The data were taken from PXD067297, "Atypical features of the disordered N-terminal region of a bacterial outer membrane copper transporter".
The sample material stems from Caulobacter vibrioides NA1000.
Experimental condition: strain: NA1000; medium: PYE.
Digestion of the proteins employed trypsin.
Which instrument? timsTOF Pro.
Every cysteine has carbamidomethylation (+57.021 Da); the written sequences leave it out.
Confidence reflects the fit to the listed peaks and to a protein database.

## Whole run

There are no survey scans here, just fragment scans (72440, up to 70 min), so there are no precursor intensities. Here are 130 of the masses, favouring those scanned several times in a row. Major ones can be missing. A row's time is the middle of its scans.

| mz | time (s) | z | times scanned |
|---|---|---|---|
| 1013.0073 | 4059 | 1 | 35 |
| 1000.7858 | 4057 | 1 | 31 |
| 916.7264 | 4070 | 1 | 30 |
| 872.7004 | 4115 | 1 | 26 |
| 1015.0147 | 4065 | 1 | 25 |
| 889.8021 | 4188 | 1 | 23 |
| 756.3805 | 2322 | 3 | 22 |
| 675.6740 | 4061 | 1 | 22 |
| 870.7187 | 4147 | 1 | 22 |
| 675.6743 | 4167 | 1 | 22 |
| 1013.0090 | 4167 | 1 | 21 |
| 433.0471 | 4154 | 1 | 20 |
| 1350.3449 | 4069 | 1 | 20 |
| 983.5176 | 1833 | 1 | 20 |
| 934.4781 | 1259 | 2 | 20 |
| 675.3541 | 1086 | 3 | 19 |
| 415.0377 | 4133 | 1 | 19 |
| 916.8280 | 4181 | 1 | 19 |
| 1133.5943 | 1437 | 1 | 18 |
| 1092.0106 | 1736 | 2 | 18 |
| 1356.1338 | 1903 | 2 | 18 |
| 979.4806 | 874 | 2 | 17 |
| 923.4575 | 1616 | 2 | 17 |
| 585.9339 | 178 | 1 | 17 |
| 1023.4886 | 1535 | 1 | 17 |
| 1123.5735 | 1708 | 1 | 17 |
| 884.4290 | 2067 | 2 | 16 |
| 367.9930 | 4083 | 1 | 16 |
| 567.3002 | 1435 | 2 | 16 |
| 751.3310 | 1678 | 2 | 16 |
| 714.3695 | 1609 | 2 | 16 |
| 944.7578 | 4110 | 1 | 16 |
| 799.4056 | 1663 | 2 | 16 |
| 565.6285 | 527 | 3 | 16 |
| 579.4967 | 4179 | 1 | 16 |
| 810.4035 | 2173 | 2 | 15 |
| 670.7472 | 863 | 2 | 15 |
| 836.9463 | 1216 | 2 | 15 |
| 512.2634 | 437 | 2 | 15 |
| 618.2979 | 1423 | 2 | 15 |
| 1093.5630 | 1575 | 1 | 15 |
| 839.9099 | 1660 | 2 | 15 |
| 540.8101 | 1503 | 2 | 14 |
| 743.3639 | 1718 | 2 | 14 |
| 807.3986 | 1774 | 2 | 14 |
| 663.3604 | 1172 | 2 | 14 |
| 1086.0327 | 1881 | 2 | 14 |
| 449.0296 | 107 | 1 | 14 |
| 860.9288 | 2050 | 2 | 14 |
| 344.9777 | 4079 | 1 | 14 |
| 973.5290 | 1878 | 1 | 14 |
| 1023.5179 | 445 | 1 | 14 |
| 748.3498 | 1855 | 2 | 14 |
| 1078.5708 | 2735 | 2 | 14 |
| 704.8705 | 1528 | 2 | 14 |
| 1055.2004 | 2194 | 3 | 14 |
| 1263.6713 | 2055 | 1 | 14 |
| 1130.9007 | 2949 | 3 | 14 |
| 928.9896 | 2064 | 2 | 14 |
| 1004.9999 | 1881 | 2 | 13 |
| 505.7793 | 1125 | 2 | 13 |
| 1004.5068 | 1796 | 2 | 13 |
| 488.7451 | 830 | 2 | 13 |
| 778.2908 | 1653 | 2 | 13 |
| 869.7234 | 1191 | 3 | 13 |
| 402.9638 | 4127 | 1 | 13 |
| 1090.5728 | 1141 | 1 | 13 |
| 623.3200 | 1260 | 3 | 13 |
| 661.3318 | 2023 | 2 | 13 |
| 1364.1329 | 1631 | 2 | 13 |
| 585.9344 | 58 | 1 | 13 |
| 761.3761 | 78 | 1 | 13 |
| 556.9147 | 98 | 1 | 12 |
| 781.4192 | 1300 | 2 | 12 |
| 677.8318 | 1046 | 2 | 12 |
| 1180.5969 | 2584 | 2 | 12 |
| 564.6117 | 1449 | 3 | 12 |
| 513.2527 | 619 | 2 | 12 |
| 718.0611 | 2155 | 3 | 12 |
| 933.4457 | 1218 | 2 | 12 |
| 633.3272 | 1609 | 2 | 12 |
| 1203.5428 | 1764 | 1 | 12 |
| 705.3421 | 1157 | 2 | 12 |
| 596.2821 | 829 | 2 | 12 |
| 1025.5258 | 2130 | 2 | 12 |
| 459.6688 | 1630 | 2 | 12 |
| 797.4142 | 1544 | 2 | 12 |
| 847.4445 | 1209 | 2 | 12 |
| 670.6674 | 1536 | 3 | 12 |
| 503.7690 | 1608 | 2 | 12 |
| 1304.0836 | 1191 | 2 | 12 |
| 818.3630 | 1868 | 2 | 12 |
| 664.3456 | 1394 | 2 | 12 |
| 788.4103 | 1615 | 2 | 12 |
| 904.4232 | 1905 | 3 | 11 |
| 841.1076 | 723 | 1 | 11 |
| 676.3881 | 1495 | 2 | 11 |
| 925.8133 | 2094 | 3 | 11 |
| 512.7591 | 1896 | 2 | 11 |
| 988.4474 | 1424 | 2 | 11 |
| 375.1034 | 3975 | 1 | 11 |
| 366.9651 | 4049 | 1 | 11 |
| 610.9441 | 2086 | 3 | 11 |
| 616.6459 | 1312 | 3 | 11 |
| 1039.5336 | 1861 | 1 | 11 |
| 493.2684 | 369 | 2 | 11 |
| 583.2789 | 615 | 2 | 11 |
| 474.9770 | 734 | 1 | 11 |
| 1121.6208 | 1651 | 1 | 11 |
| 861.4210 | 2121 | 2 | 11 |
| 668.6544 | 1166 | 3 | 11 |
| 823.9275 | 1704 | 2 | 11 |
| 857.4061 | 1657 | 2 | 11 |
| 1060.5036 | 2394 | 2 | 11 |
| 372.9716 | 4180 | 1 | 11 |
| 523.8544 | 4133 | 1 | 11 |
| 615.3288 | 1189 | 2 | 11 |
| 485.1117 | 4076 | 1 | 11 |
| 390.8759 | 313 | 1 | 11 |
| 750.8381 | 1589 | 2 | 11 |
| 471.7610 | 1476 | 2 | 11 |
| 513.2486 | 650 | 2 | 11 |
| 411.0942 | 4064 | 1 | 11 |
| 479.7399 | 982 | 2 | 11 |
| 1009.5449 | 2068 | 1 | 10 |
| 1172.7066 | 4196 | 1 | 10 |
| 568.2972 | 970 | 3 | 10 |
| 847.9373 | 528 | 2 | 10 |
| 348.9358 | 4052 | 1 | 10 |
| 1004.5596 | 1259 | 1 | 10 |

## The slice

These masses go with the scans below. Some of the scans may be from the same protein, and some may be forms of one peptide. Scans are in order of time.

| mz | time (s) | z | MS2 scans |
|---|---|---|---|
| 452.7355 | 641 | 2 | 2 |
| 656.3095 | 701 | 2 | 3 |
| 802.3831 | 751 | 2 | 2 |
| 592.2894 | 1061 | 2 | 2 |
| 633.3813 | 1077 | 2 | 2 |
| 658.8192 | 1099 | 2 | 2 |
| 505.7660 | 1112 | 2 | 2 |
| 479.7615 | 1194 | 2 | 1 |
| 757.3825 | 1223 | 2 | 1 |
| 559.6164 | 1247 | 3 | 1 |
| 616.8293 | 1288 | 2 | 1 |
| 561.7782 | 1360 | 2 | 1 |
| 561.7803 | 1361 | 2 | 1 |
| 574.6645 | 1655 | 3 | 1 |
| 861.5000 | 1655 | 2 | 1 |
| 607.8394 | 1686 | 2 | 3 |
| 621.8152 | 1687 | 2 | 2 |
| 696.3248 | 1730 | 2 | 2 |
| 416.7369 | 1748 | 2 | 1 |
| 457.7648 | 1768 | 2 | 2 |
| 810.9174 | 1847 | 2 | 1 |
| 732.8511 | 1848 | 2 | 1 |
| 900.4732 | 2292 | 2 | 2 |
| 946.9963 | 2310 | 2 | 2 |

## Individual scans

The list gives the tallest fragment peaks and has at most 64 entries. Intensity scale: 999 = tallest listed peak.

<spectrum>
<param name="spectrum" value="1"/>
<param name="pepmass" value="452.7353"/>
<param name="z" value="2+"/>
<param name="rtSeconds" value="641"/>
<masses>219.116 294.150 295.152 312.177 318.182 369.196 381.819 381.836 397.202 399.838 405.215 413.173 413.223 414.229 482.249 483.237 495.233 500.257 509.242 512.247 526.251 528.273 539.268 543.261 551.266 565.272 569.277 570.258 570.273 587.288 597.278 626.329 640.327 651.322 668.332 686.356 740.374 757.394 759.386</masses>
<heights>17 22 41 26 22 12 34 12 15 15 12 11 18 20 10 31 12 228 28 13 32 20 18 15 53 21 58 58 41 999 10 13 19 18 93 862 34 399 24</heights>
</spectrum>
Suggested sequence: FAVSSTHR
Certainty: confident
Assignments:
mz,ion
587.288,y5
686.356,y6
757.394,y7
500.257,y4
570.258,y5-NH3
569.277,y5-H2O
295.152,y2-NH3
740.374,y7-NH3
483.237,y4-NH3
312.177,y2
318.182,b3
294.150,y5++
413.223,y3
219.116,b2
405.215,b4
482.249,y4-H2O

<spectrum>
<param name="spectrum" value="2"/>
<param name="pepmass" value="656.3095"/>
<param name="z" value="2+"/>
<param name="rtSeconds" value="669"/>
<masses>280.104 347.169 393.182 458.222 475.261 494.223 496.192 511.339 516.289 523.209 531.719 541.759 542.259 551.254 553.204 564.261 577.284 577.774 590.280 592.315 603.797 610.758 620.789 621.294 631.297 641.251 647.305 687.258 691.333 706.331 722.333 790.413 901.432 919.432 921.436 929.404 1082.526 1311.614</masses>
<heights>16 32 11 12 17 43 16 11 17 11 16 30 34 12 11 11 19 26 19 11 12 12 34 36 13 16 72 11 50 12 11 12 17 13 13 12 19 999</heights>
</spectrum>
Suggested sequence: ASAYEVTDKGDR
Certainty: confident
Assignments:
mz,ion
1311.614,p
647.305,p-H2O++
691.333,y6
621.294,b6
620.789,y11++
542.259,y9++ isotope
347.169,y3
541.759,y9++
577.284,y10++
590.280,y5
1082.526,y9
475.261,y4
901.432,y8-H2O
919.432,y8
790.413,y7
393.182,b4
722.333,b7

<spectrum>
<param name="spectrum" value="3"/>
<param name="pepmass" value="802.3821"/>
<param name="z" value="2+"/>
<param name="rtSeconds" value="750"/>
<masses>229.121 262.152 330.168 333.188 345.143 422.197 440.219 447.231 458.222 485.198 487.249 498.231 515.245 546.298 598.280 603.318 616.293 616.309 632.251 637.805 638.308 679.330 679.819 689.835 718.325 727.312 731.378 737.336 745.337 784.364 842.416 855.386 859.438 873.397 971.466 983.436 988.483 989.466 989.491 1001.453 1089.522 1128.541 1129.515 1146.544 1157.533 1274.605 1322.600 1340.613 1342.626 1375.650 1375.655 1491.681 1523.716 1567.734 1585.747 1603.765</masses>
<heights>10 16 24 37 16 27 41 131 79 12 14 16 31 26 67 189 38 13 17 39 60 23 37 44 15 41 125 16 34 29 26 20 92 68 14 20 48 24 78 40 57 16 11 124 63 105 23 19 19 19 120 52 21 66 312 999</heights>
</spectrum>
Suggested sequence: IDTQGTEQQGVNASR
Certainty: confident
Assignments:
mz,ion
1603.765,p
603.318,y6
447.231,y4
731.378,y7
1146.544,y11
1375.655,y13
1274.605,y12
859.438,y8
458.222,b4
873.397,b8
598.280,b6-H2O
1157.533,b11
638.308,y12++ isotope
1089.522,y10
988.483,y9
727.312,b7-H2O
440.219,b4-H2O
1001.453,b9
637.805,y12++
616.293,b6
333.188,y3
679.819,y13-NH3++
745.337,b7
515.245,b5
546.298,y5
842.416,y8-NH3
330.168,b3
679.330,y13-H2O++
983.436,b9-H2O
855.386,b8-H2O
1342.626,b13
345.143,int(DTQ)
737.336,y14-NH3++
1128.541,y11-H2O
262.152,y2
487.249,a5
971.466,y9-NH3
1129.515,y11-NH3
229.121,b2

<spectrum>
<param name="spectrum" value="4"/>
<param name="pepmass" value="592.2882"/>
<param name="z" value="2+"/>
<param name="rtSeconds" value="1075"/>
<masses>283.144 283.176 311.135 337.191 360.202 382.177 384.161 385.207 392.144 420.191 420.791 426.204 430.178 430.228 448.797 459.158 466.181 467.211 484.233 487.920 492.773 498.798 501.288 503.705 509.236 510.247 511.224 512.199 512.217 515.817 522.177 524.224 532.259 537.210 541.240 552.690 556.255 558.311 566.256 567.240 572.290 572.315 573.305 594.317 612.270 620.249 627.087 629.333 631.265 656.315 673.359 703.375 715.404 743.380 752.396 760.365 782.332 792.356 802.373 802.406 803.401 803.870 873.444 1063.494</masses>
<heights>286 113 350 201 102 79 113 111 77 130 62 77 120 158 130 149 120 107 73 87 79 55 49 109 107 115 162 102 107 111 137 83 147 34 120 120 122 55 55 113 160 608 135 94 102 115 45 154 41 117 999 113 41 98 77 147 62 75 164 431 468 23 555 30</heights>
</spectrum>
Suggested sequence: FYAETAAAPSR
Certainty: confident
Assignments:
mz,ion
673.359,y7
572.315,y6
873.444,y9
802.406,y8
311.135,b2
283.144,a2
337.191,y7++
511.224,b4
510.247,y10-NH3++
612.270,b5
382.177,b3
501.288,y5

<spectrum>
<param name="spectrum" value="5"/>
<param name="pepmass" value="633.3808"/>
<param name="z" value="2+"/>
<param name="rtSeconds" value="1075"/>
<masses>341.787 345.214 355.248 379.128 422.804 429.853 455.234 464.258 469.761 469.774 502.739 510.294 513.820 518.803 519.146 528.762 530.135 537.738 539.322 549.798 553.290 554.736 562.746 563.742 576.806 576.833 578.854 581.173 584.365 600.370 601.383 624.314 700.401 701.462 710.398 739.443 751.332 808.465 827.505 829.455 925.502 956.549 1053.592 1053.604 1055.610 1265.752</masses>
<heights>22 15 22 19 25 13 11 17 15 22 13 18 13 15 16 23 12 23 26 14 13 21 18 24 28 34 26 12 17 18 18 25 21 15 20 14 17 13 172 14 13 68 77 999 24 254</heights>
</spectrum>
Suggested sequence: IVPEGAVVRPTK
Certainty: probable
Assignments:
mz,ion
1053.604,y10
1265.752,p
827.505,y8
956.549,y9
576.833,y11++
469.774,y9-H2O++
345.214,y3

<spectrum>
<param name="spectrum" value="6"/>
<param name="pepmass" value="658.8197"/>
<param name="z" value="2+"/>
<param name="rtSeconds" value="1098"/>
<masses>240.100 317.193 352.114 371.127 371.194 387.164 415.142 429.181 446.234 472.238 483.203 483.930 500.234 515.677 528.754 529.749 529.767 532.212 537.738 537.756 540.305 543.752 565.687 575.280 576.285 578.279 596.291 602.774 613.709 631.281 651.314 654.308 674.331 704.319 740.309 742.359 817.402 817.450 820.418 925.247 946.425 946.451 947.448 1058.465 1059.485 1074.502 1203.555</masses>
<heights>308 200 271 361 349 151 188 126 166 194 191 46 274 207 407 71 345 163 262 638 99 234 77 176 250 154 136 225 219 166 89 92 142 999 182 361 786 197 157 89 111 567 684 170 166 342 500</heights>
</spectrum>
Suggested sequence: IEQEIEEEAAR
Certainty: confident
Assignments:
mz,ion
704.319,y6
817.402,y7
537.756,y9++
946.451,y8
1203.555,y10
528.754,y9-H2O++
742.359,b6
371.194,b3
1074.502,y9
500.234,b4
317.193,y3
472.238,a4
483.203,b4-NH3
575.280,y5
446.234,y4
596.291,b5-NH3

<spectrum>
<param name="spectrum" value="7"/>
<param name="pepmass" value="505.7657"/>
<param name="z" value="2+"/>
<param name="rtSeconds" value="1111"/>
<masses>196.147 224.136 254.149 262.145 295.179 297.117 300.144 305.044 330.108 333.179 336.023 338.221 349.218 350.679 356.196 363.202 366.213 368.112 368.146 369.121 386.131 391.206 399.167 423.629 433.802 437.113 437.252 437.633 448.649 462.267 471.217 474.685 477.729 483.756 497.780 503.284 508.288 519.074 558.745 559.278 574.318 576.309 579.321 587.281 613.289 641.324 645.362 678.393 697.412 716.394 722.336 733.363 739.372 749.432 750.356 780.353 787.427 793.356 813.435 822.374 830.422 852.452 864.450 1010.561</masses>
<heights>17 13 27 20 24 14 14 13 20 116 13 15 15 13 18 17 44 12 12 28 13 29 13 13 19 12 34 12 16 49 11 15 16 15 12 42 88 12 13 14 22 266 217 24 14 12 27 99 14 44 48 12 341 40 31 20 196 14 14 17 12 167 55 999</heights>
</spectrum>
Suggested sequence: GTIYNVTSR
Certainty: confident
Assignments:
mz,ion
739.372,y6
576.309,y5
852.452,y7
462.267,y4
722.336,y6-NH3
254.149,b3-H2O
363.202,y3
559.278,y5-NH3

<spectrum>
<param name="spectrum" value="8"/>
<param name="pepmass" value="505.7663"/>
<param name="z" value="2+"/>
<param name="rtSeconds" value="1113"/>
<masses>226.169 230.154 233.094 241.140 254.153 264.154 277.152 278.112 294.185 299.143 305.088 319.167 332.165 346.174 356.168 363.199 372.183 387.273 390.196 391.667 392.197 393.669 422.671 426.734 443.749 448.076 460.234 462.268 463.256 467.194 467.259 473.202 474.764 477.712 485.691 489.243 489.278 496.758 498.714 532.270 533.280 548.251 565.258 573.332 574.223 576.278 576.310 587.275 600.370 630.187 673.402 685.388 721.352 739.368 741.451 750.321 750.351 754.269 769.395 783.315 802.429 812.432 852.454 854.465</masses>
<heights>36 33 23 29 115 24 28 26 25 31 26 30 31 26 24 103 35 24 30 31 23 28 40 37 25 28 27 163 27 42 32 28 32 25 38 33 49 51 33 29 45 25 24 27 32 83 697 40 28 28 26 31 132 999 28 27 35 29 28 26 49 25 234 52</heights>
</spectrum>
The same precursor as scan 7 and at about the same time. Shared peaks include scan 7's y3, y4, y5, y6 and y7.
Suggested sequence: GTIYNVTSR
Certainty: confident
Assignments:
mz,ion
739.368,y6
576.310,y5
852.454,y7
462.268,y4
721.352,y6-H2O
254.153,b3-H2O
363.199,y3
496.758,p-H2O++
426.734,y7++
277.152,int(IY)
278.112,int(YN)
346.174,y3-NH3

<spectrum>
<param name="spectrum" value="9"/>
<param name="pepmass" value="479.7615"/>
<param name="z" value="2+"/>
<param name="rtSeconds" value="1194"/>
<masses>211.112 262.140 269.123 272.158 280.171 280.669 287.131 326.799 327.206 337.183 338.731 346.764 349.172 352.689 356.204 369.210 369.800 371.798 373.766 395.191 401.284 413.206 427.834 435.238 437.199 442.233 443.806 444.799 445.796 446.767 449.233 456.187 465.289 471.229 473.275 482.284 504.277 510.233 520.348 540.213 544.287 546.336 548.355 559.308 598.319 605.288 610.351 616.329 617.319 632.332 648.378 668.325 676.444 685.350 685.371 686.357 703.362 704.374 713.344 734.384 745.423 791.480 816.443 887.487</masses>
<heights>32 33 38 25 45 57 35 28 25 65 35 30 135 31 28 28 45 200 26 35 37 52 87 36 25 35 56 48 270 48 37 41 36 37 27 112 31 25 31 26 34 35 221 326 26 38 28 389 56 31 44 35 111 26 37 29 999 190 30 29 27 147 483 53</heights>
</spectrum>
Suggested sequence: AAISGPLSDK
Certainty: confident
Assignments:
mz,ion
703.362,y7
816.443,y8
616.329,y6
559.308,y5
349.172,y3
887.487,y9
413.206,int(PLSD)
435.238,y9-H2O++
262.140,y2
610.351,b7
685.350,y7-H2O
598.319,y6-H2O
272.158,int(AIS)

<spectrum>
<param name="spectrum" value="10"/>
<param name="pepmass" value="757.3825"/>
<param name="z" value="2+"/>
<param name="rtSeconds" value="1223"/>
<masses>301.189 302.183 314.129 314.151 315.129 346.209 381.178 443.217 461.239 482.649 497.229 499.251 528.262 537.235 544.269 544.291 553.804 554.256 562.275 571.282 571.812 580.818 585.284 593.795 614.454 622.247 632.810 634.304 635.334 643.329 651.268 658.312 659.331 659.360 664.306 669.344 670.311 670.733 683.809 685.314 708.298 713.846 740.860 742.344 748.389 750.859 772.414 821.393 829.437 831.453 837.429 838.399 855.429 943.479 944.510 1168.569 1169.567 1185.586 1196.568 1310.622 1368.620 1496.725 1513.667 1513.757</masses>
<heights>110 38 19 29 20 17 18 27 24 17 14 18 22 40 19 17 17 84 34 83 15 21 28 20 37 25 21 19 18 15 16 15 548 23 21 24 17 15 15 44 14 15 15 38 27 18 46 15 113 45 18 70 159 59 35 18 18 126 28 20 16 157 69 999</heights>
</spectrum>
Suggested sequence: TGGINQNGLPTDAAGK
Certainty: confident
Assignments:
mz,ion
1513.757,p
659.331,y7
855.429,b9
1185.586,y12
829.437,y9
554.256,b6-NH3
571.282,b6
838.399,b9-NH3
943.479,y10
772.414,y8
685.314,b7
742.344,b8
562.275,y6
748.389,p-H2O++
443.217,b5
669.344,y14-H2O++
461.239,y5
1310.622,b14
315.129,int(DAAG)
544.269,y6-H2O
837.429,b9-H2O
1168.569,b12
1169.567,b12 isotope
346.209,y4

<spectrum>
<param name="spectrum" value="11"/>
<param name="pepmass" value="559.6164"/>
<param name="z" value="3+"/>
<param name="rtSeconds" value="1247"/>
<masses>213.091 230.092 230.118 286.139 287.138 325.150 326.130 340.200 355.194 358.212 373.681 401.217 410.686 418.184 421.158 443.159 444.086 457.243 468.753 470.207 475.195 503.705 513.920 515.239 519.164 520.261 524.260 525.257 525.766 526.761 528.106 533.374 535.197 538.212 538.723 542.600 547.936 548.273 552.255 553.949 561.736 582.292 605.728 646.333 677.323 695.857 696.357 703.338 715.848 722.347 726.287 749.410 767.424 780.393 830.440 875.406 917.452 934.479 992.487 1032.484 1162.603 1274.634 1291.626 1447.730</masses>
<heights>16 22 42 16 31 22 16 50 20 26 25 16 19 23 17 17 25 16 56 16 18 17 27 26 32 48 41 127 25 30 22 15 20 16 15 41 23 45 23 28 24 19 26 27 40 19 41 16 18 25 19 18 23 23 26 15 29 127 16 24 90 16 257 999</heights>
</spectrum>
Suggested sequence: TQGVELDSAYRPNAR
Certainty: confident
Assignments:
mz,ion
1447.730,y13
1291.626,y11
525.257,y9++
934.479,y8
1162.603,y10
230.118,b2
287.138,b3
917.452,y8-NH3
553.949,p-NH3+++
646.333,y11++
515.239,b5
830.440,y7-NH3
1032.484,y9-NH3
695.857,y12++
715.848,y13-NH3++
213.091,b2-NH3
1274.634,y11-NH3
286.139,int(GVE)
457.243,y4

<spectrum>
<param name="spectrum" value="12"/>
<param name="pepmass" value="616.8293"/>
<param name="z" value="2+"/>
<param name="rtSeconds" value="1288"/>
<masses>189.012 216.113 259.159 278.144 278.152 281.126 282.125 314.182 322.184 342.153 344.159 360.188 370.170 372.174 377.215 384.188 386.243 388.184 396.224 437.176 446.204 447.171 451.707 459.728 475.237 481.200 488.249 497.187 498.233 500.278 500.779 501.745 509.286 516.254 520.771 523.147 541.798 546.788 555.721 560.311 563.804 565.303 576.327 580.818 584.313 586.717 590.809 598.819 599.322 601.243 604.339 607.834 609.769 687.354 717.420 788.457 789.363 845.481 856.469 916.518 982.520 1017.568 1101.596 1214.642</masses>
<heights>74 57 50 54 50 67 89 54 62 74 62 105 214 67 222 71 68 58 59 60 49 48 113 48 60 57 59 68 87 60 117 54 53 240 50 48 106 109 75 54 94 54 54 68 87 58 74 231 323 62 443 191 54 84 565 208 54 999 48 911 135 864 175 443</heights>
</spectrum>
Suggested sequence: NTTAGAINITTR
Certainty: confident
Assignments:
mz,ion
845.481,y8
916.518,y9
1017.568,y10
717.420,y6
604.339,y5
377.215,y3
370.170,b4-H2O
788.457,y7
607.834,p-H2O++
1101.596,y11-NH3
500.779,y10-NH3++
360.188,y3-NH3
498.233,b6-H2O
500.278,y10-H2O++
388.184,b4
509.286,y10++

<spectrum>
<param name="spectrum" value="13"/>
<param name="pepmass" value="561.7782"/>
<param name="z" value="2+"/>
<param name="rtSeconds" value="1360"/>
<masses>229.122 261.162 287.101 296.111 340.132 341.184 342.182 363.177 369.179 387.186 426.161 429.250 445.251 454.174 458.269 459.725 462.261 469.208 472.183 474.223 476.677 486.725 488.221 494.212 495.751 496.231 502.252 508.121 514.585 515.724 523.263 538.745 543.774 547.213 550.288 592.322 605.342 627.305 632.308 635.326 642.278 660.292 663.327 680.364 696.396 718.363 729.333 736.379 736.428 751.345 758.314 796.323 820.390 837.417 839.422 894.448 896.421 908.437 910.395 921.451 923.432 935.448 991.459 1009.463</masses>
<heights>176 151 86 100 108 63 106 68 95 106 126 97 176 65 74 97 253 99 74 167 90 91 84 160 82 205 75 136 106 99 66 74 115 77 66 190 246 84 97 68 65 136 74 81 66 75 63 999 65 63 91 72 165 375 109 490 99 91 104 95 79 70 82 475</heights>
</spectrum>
Suggested sequence: LDGTGSFNVGR
Certainty: confident
Assignments:
mz,ion
736.379,y7
894.448,y9
1009.463,y10
837.417,y8
496.231,y10-H2O++
592.322,y5
229.122,b2
445.251,y4
820.390,y8-NH3
660.292,b7-H2O
387.186,b4
369.179,b4-H2O
991.459,y10-H2O
718.363,y7-H2O

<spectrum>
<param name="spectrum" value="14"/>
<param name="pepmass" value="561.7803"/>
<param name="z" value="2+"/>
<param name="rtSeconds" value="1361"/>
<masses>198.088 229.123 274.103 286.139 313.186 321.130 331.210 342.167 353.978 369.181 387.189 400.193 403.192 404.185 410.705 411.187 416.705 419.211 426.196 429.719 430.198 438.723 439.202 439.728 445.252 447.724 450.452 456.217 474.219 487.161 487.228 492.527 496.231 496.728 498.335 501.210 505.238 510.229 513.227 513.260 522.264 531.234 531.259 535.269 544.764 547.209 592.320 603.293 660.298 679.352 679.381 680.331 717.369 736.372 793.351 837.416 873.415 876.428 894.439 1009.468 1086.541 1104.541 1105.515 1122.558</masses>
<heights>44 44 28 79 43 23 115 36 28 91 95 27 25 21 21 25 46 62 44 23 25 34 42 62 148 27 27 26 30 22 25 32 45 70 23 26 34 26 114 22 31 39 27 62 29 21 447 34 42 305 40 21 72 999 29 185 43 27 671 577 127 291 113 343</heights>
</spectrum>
The same precursor as scan 13 and at about the same time. Shared peaks include that scan's b4, y4, y5, y7, y8, y9 and y10.
Suggested sequence: LDGTGSFNVGR
Certainty: confident
Assignments:
mz,ion
736.372,y7
894.439,y9
1009.468,y10
592.320,y5
1122.558,p
679.352,y6
837.416,y8
445.252,y4
331.210,y3
513.227,b6-H2O
387.189,b4
286.139,b3
496.728,y10-NH3++
419.211,y8++
496.231,y10-H2O++
426.196,b5-H2O
873.415,b9-H2O
660.298,b7-H2O
531.234,b6
438.723,y9-H2O++
505.238,y10++
274.103,int(DGT)
447.724,y9++
876.428,y9-H2O
410.705,y8-NH3++

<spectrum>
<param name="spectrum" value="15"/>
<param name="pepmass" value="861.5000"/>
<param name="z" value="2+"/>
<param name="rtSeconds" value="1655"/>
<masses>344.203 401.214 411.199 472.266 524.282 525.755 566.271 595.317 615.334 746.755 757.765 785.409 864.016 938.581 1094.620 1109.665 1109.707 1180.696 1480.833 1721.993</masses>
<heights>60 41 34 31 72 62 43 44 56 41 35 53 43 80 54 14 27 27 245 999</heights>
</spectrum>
Suggested sequence: LQTQAATAPLVLDKPR
Certainty: probable
Assignments:
mz,ion
1480.833,y14
524.282,b5-H2O
1094.620,b11
785.409,b8
595.317,b6-H2O
1180.696,y11
1109.665,y10

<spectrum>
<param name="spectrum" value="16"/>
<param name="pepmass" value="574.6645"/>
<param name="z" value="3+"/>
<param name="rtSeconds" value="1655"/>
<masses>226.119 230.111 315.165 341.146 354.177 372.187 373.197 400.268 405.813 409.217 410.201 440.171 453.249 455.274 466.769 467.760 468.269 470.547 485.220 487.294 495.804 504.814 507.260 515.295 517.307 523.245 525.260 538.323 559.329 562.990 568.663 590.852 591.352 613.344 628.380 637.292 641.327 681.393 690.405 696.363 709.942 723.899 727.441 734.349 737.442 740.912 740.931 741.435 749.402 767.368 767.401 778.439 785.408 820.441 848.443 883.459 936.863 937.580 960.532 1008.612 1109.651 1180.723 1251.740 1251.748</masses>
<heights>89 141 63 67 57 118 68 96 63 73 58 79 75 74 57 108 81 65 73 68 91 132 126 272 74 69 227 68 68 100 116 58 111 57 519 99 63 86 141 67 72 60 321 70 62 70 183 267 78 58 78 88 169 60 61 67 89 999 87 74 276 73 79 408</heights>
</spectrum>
Suggested sequence: LQTQAATAPLVLDKPR
Certainty: confident
Assignments:
mz,ion
937.580,y8
628.380,y5
727.441,y6
1109.651,y10
515.295,y4
741.435,y14++ isotope
525.260,b5-NH3
740.931,y14++
785.408,b8
230.111,int(QT)
690.405,y13++
504.814,y9++
372.187,int(TQAA)
568.663,p-H2O+++
400.268,y3
495.804,y9-H2O++
681.393,y13-H2O++
1251.740,y12
767.401,b8-H2O
453.249,b4-H2O
1008.612,y9
1180.723,y11
538.323,int(PLVLD)
696.363,b7-H2O
315.165,int(AATA)
590.852,y11++

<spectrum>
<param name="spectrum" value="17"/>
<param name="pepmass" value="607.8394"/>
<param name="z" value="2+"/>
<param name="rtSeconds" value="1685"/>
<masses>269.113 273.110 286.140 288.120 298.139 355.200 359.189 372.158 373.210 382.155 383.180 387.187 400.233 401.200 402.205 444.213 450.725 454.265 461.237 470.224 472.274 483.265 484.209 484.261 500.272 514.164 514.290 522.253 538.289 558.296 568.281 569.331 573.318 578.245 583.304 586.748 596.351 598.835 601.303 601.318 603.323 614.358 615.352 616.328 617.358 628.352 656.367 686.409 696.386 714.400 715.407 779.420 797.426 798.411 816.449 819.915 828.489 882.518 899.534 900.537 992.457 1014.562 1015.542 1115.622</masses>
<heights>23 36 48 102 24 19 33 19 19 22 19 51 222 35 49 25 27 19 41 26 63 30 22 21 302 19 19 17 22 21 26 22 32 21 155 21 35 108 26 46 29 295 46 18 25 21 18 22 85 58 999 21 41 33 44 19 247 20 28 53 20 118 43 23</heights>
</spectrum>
Suggested sequence: VTDALTLTPGAR
Certainty: confident
Assignments:
mz,ion
715.407,y7
500.272,b5
614.358,y6
828.489,y8
400.233,y4
583.304,b6-H2O
1014.562,y10
598.835,p-H2O++
288.120,int(TDA)
696.386,b7-H2O
472.274,a5
714.400,b7
387.187,b4
601.318,b6
797.426,b8-H2O
596.351,y6-H2O
401.200,int(TDAL)
359.189,a4
483.265,y5-H2O
899.534,y9
298.139,b3-H2O
1115.622,y11
686.409,a7
558.296,y11++
882.518,y9-NH3

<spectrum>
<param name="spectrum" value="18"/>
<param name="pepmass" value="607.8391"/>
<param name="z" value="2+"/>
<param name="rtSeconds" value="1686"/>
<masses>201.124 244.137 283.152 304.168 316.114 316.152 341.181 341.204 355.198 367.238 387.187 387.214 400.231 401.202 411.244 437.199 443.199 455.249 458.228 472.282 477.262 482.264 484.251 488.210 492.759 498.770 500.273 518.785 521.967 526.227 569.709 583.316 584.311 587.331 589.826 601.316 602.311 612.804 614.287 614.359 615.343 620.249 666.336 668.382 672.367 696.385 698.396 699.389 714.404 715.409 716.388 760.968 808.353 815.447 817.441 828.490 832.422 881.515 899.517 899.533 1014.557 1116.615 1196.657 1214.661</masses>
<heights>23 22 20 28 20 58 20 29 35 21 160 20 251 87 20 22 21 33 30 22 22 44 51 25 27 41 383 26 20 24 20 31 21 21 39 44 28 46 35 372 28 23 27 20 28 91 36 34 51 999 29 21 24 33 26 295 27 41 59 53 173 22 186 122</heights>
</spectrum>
Same precursor as scan 17 and at about the same time. The peaks in common include that scan's b6, b7, y4, y6, y7, y8, y9 and y10.
Suggested sequence: VTDALTLTPGAR
Certainty: confident
Assignments:
mz,ion
715.409,y7
500.273,b5
614.359,y6
828.490,y8
400.231,y4
1014.557,y10
387.187,b4
696.385,b7-H2O
401.202,int(TDAL)
316.152,b3
899.533,y9
484.251,y5-NH3
714.404,b7
601.316,b6
482.264,b5-H2O
881.515,y9-H2O
498.770,y10-H2O++
698.396,y7-NH3
815.447,b8
583.316,b6-H2O
201.124,b2

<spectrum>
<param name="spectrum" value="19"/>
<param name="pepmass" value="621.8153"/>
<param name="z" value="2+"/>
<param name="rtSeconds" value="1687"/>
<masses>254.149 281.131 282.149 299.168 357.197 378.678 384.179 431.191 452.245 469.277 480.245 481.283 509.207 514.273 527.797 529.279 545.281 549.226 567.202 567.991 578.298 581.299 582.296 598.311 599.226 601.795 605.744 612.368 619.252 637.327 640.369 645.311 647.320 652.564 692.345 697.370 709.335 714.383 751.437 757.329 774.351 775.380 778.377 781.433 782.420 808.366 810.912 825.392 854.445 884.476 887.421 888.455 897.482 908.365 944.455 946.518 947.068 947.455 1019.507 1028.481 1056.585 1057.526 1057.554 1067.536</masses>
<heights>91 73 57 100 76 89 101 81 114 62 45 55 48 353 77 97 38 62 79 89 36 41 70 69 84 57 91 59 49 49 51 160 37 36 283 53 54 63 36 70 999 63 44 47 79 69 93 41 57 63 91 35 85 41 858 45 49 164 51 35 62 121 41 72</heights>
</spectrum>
Suggested sequence: NAIGIEMPNQR
Certainty: confident
Assignments:
mz,ion
774.351,y6
944.455,y8
514.273,y4
645.311,y5
452.245,b5-NH3
299.168,b3
529.279,y9++
378.678,y6-H2O++
431.191,int(GIEM)
757.329,y6-NH3
598.311,b6
469.277,b5
282.149,b3-NH3
581.299,b6-NH3
1057.554,y9

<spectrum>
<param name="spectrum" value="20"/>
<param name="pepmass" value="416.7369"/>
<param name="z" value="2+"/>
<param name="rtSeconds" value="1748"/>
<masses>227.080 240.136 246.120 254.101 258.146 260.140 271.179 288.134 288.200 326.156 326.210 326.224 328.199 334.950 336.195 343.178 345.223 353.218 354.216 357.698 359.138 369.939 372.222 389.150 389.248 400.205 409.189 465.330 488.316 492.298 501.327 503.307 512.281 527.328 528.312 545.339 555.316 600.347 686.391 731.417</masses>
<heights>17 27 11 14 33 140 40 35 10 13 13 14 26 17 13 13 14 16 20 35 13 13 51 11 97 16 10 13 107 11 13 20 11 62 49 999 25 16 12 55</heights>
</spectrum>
Suggested sequence: TWGVTLR
Certainty: confident
Assignments:
mz,ion
545.339,y5
260.140,a2
488.316,y4
389.248,y3
527.328,y5-H2O
731.417,y6
372.222,y3-NH3
528.312,y5-NH3
271.179,y2-NH3
288.134,b2
357.698,y6-NH3++
258.146,int(GVT)
288.200,y2

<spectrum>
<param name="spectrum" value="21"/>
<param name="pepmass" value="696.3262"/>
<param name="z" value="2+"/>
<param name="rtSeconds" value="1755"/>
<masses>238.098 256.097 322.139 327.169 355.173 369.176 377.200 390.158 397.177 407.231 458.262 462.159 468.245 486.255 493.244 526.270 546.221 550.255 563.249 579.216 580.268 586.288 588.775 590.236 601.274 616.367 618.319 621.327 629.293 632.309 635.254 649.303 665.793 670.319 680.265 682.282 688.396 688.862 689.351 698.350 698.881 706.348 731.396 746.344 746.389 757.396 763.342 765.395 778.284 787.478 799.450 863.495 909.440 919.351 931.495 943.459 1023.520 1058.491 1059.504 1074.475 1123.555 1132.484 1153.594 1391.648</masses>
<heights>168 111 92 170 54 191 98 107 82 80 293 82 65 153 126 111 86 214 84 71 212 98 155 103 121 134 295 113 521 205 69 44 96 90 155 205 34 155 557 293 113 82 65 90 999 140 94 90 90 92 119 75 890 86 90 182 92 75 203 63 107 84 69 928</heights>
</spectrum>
Suggested sequence: FWDWKPQNDR
Certainty: probable
Assignments:
mz,ion
629.293,y5
943.459,y7
757.396,y6
763.342,b5
1058.491,y8
635.254,b4

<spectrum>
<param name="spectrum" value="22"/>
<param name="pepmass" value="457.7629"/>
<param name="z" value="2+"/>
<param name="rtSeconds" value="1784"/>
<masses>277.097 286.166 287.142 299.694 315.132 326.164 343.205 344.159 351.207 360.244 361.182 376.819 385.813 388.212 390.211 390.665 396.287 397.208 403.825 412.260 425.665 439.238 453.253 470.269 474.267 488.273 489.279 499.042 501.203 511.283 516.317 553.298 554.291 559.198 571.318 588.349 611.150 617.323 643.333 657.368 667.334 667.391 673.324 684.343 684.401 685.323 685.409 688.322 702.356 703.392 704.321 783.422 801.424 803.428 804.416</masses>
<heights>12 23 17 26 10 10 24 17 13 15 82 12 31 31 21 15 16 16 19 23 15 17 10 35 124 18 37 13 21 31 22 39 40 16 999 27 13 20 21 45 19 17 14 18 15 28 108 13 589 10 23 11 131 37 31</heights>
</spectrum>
Suggested sequence: LVMPLGER
Certainty: probable
Assignments:
mz,ion
571.318,y5
702.356,y6
801.424,y7
474.267,y4
361.182,y3
554.291,y5-NH3
685.323,y6-NH3
286.166,y5++
684.343,y6-H2O
344.159,y3-NH3
397.208,int(PLGE)
783.422,y7-H2O

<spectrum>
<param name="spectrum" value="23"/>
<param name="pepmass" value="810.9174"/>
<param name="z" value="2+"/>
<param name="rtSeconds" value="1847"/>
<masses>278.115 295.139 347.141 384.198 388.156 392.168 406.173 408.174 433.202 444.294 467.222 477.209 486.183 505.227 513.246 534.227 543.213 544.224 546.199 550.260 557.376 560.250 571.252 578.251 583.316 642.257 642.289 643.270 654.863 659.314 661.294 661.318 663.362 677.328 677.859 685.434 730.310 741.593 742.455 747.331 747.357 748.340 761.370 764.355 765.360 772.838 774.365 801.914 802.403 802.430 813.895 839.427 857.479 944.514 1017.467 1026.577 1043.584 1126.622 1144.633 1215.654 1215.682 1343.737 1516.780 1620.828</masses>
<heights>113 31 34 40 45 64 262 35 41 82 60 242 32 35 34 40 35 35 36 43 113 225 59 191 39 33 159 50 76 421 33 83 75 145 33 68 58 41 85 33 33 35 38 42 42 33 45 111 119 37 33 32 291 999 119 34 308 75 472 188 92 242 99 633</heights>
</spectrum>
Suggested sequence: NYQATVSN[Deamidated]GQLGVLR
Certainty: confident
Assignments:
mz,ion
944.514,y9
1620.828,p
1144.633,y11
659.314,b6-H2O
1043.584,y10
857.479,y8
406.173,b3
1343.737,y13
477.209,b4
560.250,b5-H2O
578.251,b5
677.328,b6
802.403,p-NH3++
557.376,y5
278.115,b2
801.914,p-H2O++
1215.682,y12
742.455,y7
444.294,y4
663.362,y13-H2O++
1126.622,y11-H2O
685.434,y6
388.156,b3-H2O
550.260,a5
764.355,b7
1026.577,y10-NH3
747.331,b7-NH3

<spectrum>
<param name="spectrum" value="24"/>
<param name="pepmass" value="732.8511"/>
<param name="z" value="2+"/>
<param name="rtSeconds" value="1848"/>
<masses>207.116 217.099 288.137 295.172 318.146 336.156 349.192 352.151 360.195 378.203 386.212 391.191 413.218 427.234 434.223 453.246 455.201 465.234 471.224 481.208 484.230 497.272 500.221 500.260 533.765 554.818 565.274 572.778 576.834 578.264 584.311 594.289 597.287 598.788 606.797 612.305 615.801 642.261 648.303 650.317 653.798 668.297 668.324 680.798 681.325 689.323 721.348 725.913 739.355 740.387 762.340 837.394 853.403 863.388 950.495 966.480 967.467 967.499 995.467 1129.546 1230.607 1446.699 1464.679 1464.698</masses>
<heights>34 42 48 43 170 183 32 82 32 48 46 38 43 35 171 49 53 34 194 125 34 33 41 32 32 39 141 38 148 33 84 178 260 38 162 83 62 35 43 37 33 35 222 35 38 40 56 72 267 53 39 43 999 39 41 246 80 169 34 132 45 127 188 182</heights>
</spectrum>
Suggested sequence: FSTYLNAAYTDAK
Certainty: confident
Assignments:
mz,ion
853.403,y8
739.355,y7
597.287,y5
966.480,y9
668.324,y6
336.156,b3
1464.698,p
594.289,b5-H2O
434.223,y4
318.146,b3-H2O
606.797,y11-H2O++
565.274,y10++
1129.546,y10
481.208,b4-H2O
612.305,b5
352.151,int(STY)
615.801,y11++
721.348,y7-H2O
378.203,int(TYL)
1230.607,y11
217.099,b2-H2O
650.317,y6-H2O
207.116,a2
465.234,int(STYL)

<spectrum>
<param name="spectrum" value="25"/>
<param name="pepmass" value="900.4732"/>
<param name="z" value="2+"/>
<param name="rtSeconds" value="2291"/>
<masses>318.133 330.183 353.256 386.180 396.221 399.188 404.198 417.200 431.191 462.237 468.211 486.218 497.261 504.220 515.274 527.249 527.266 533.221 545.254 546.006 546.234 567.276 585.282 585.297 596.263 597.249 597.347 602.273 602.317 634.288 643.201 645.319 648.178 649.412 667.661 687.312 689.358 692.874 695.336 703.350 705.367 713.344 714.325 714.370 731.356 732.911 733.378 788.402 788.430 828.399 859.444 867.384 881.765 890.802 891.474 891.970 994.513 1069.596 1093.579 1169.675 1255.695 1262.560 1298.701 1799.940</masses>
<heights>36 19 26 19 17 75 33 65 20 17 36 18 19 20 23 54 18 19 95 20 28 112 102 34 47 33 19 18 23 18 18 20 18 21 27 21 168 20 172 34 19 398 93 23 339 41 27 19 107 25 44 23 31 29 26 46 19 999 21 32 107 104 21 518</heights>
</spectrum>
Suggested sequence: SETVQSVPLAVSVVGGDR
Certainty: probable
Assignments:
mz,ion
1069.596,y11
1799.940,p
713.344,b7-H2O
731.356,b7
689.358,y7
1255.695,y13
788.430,y8
545.254,b5
714.325,b7-NH3
399.188,b4-H2O
417.200,b4
527.249,b5-H2O
891.970,p-NH3++
732.911,y15-H2O++
318.133,b3
585.297,y6-NH3
891.474,p-H2O++
828.399,b8
602.317,y6
1093.579,b11-H2O
386.180,y4-H2O
994.513,b10-H2O

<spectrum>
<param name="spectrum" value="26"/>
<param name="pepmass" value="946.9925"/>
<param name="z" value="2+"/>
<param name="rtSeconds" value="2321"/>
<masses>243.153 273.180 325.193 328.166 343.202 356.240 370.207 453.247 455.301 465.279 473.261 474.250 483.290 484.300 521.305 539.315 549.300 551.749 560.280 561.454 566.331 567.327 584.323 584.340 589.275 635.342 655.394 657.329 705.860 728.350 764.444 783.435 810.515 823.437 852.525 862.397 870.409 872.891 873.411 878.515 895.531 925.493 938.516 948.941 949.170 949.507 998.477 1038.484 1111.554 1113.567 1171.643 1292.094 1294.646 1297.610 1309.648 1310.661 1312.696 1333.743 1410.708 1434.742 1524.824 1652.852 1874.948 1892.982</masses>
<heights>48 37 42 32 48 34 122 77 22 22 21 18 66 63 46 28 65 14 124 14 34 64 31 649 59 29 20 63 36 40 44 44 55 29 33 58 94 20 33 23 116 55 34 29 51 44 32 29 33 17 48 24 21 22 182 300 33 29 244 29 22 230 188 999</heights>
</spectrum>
Suggested sequence: LQQLTPTLQFYSSNPR
Certainty: probable
Assignments:
mz,ion
1892.982,p
584.340,b5
1410.708,y12
1309.648,y11
560.280,y5
370.207,b3
895.531,b8
870.409,y7
483.290,b4
764.444,b7-H2O
705.860,y12++
566.331,b5-H2O
1111.554,y9
998.477,y8
878.515,b8-NH3
455.301,a4
465.279,b4-H2O

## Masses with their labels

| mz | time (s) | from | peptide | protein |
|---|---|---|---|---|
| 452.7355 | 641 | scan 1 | FAVSSTHR | TonB-dependent receptor (A0A0H3C662) |
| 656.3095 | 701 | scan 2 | ASAYEVTDKGDR | LPS export ABC transporter periplasmic protein LptC (A0A0H3C7M2) |
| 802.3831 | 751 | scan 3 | IDTQGTEQQGVNASR | TonB-dependent receptor (A0A0H3C662) |
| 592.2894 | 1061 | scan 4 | FYAETAAAPSR | TonB-dependent receptor (A0A0H3CBJ0) |
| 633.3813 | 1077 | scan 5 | IVPEGAVVRPTK | fliI |
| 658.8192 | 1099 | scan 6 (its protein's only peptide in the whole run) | IEQEIEEEAAR | ftsL (rests on one peptide) |
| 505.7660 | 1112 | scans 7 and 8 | GTIYNVTSR | TonB-dependent receptor (A0A0H3C662) |
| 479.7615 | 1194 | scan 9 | AAISGPLSDK | TonB-dependent receptor (A0A0H3C662) |
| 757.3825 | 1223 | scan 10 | TGGINQNGLPTDAAGK | TonB-dependent receptor (A0A0H3C662) |
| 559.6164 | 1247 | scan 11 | TQGVELDSAYRPNAR | TonB-dependent receptor (A0A0H3C662) |
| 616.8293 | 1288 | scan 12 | NTTAGAINITTR | TonB-dependent receptor (A0A0H3C662) |
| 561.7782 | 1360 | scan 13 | LDGTGSFNVGR | TonB-dependent receptor (A0A0H3C662) |
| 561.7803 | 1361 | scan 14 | LDGTGSFNVGR | TonB-dependent receptor (A0A0H3C662) |
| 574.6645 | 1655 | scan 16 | LQTQAATAPLVLDKPR | LPS export ABC transporter periplasmic protein LptC (A0A0H3C7M2) |
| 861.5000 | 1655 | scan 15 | LQTQAATAPLVLDKPR | LPS export ABC transporter periplasmic protein LptC (A0A0H3C7M2) |
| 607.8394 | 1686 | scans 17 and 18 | VTDALTLTPGAR | TonB-dependent receptor (A0A0H3C662) |
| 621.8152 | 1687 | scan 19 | NAIGIEMPNQR | ftsK |
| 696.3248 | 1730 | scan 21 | FWDWKPQNDR | TonB-dependent receptor (A0A0H3C662) |
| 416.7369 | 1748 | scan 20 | TWGVTLR | TonB-dependent receptor (A0A0H3C662) |
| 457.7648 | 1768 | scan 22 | LVMPLGER | TonB-dependent receptor (A0A0H3CBJ0) |
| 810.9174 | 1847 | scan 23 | NYQATVSN[Deamidated]GQLGVLR | TonB-dependent receptor (A0A0H3C662) |
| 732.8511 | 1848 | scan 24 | FSTYLNAAYTDAK | TonB-dependent receptor (A0A0H3C662) |
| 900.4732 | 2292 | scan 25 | SETVQSVPLAVSVVGGDR | TonB-dependent receptor (A0A0H3C662) |
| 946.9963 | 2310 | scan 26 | LQQLTPTLQFYSSNPR | TonB-dependent receptor (A0A0H3C662) |

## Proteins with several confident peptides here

- Scans 1, 3, 7, 8, 9, 10, 11, 12, 13, 14, 17, 18, 20, 21, 23, 24, 25 and 26: 15 peptides of TonB-dependent receptor (CCNA_00185, A0A0H3C662). These scans cover residues 84-128, 191-202, 226-235, 240-247, 249-257, 371-380, 426-440, 482-493, 571-586, 628-642, 653-680 and 832-838 of its 841 residues.
- Scans 2, 15 and 16: 2 peptides of LPS export ABC transporter periplasmic protein LptC (CCNA_01226, A0A0H3C7M2). These scans cover residues 61-76 and 184-195 of its 210 residues.
- Scans 4 and 22: 2 peptides of TonB-dependent receptor (CCNA_02232, A0A0H3CBJ0). These scans cover residues 239-246 and 418-428 of its 771 residues.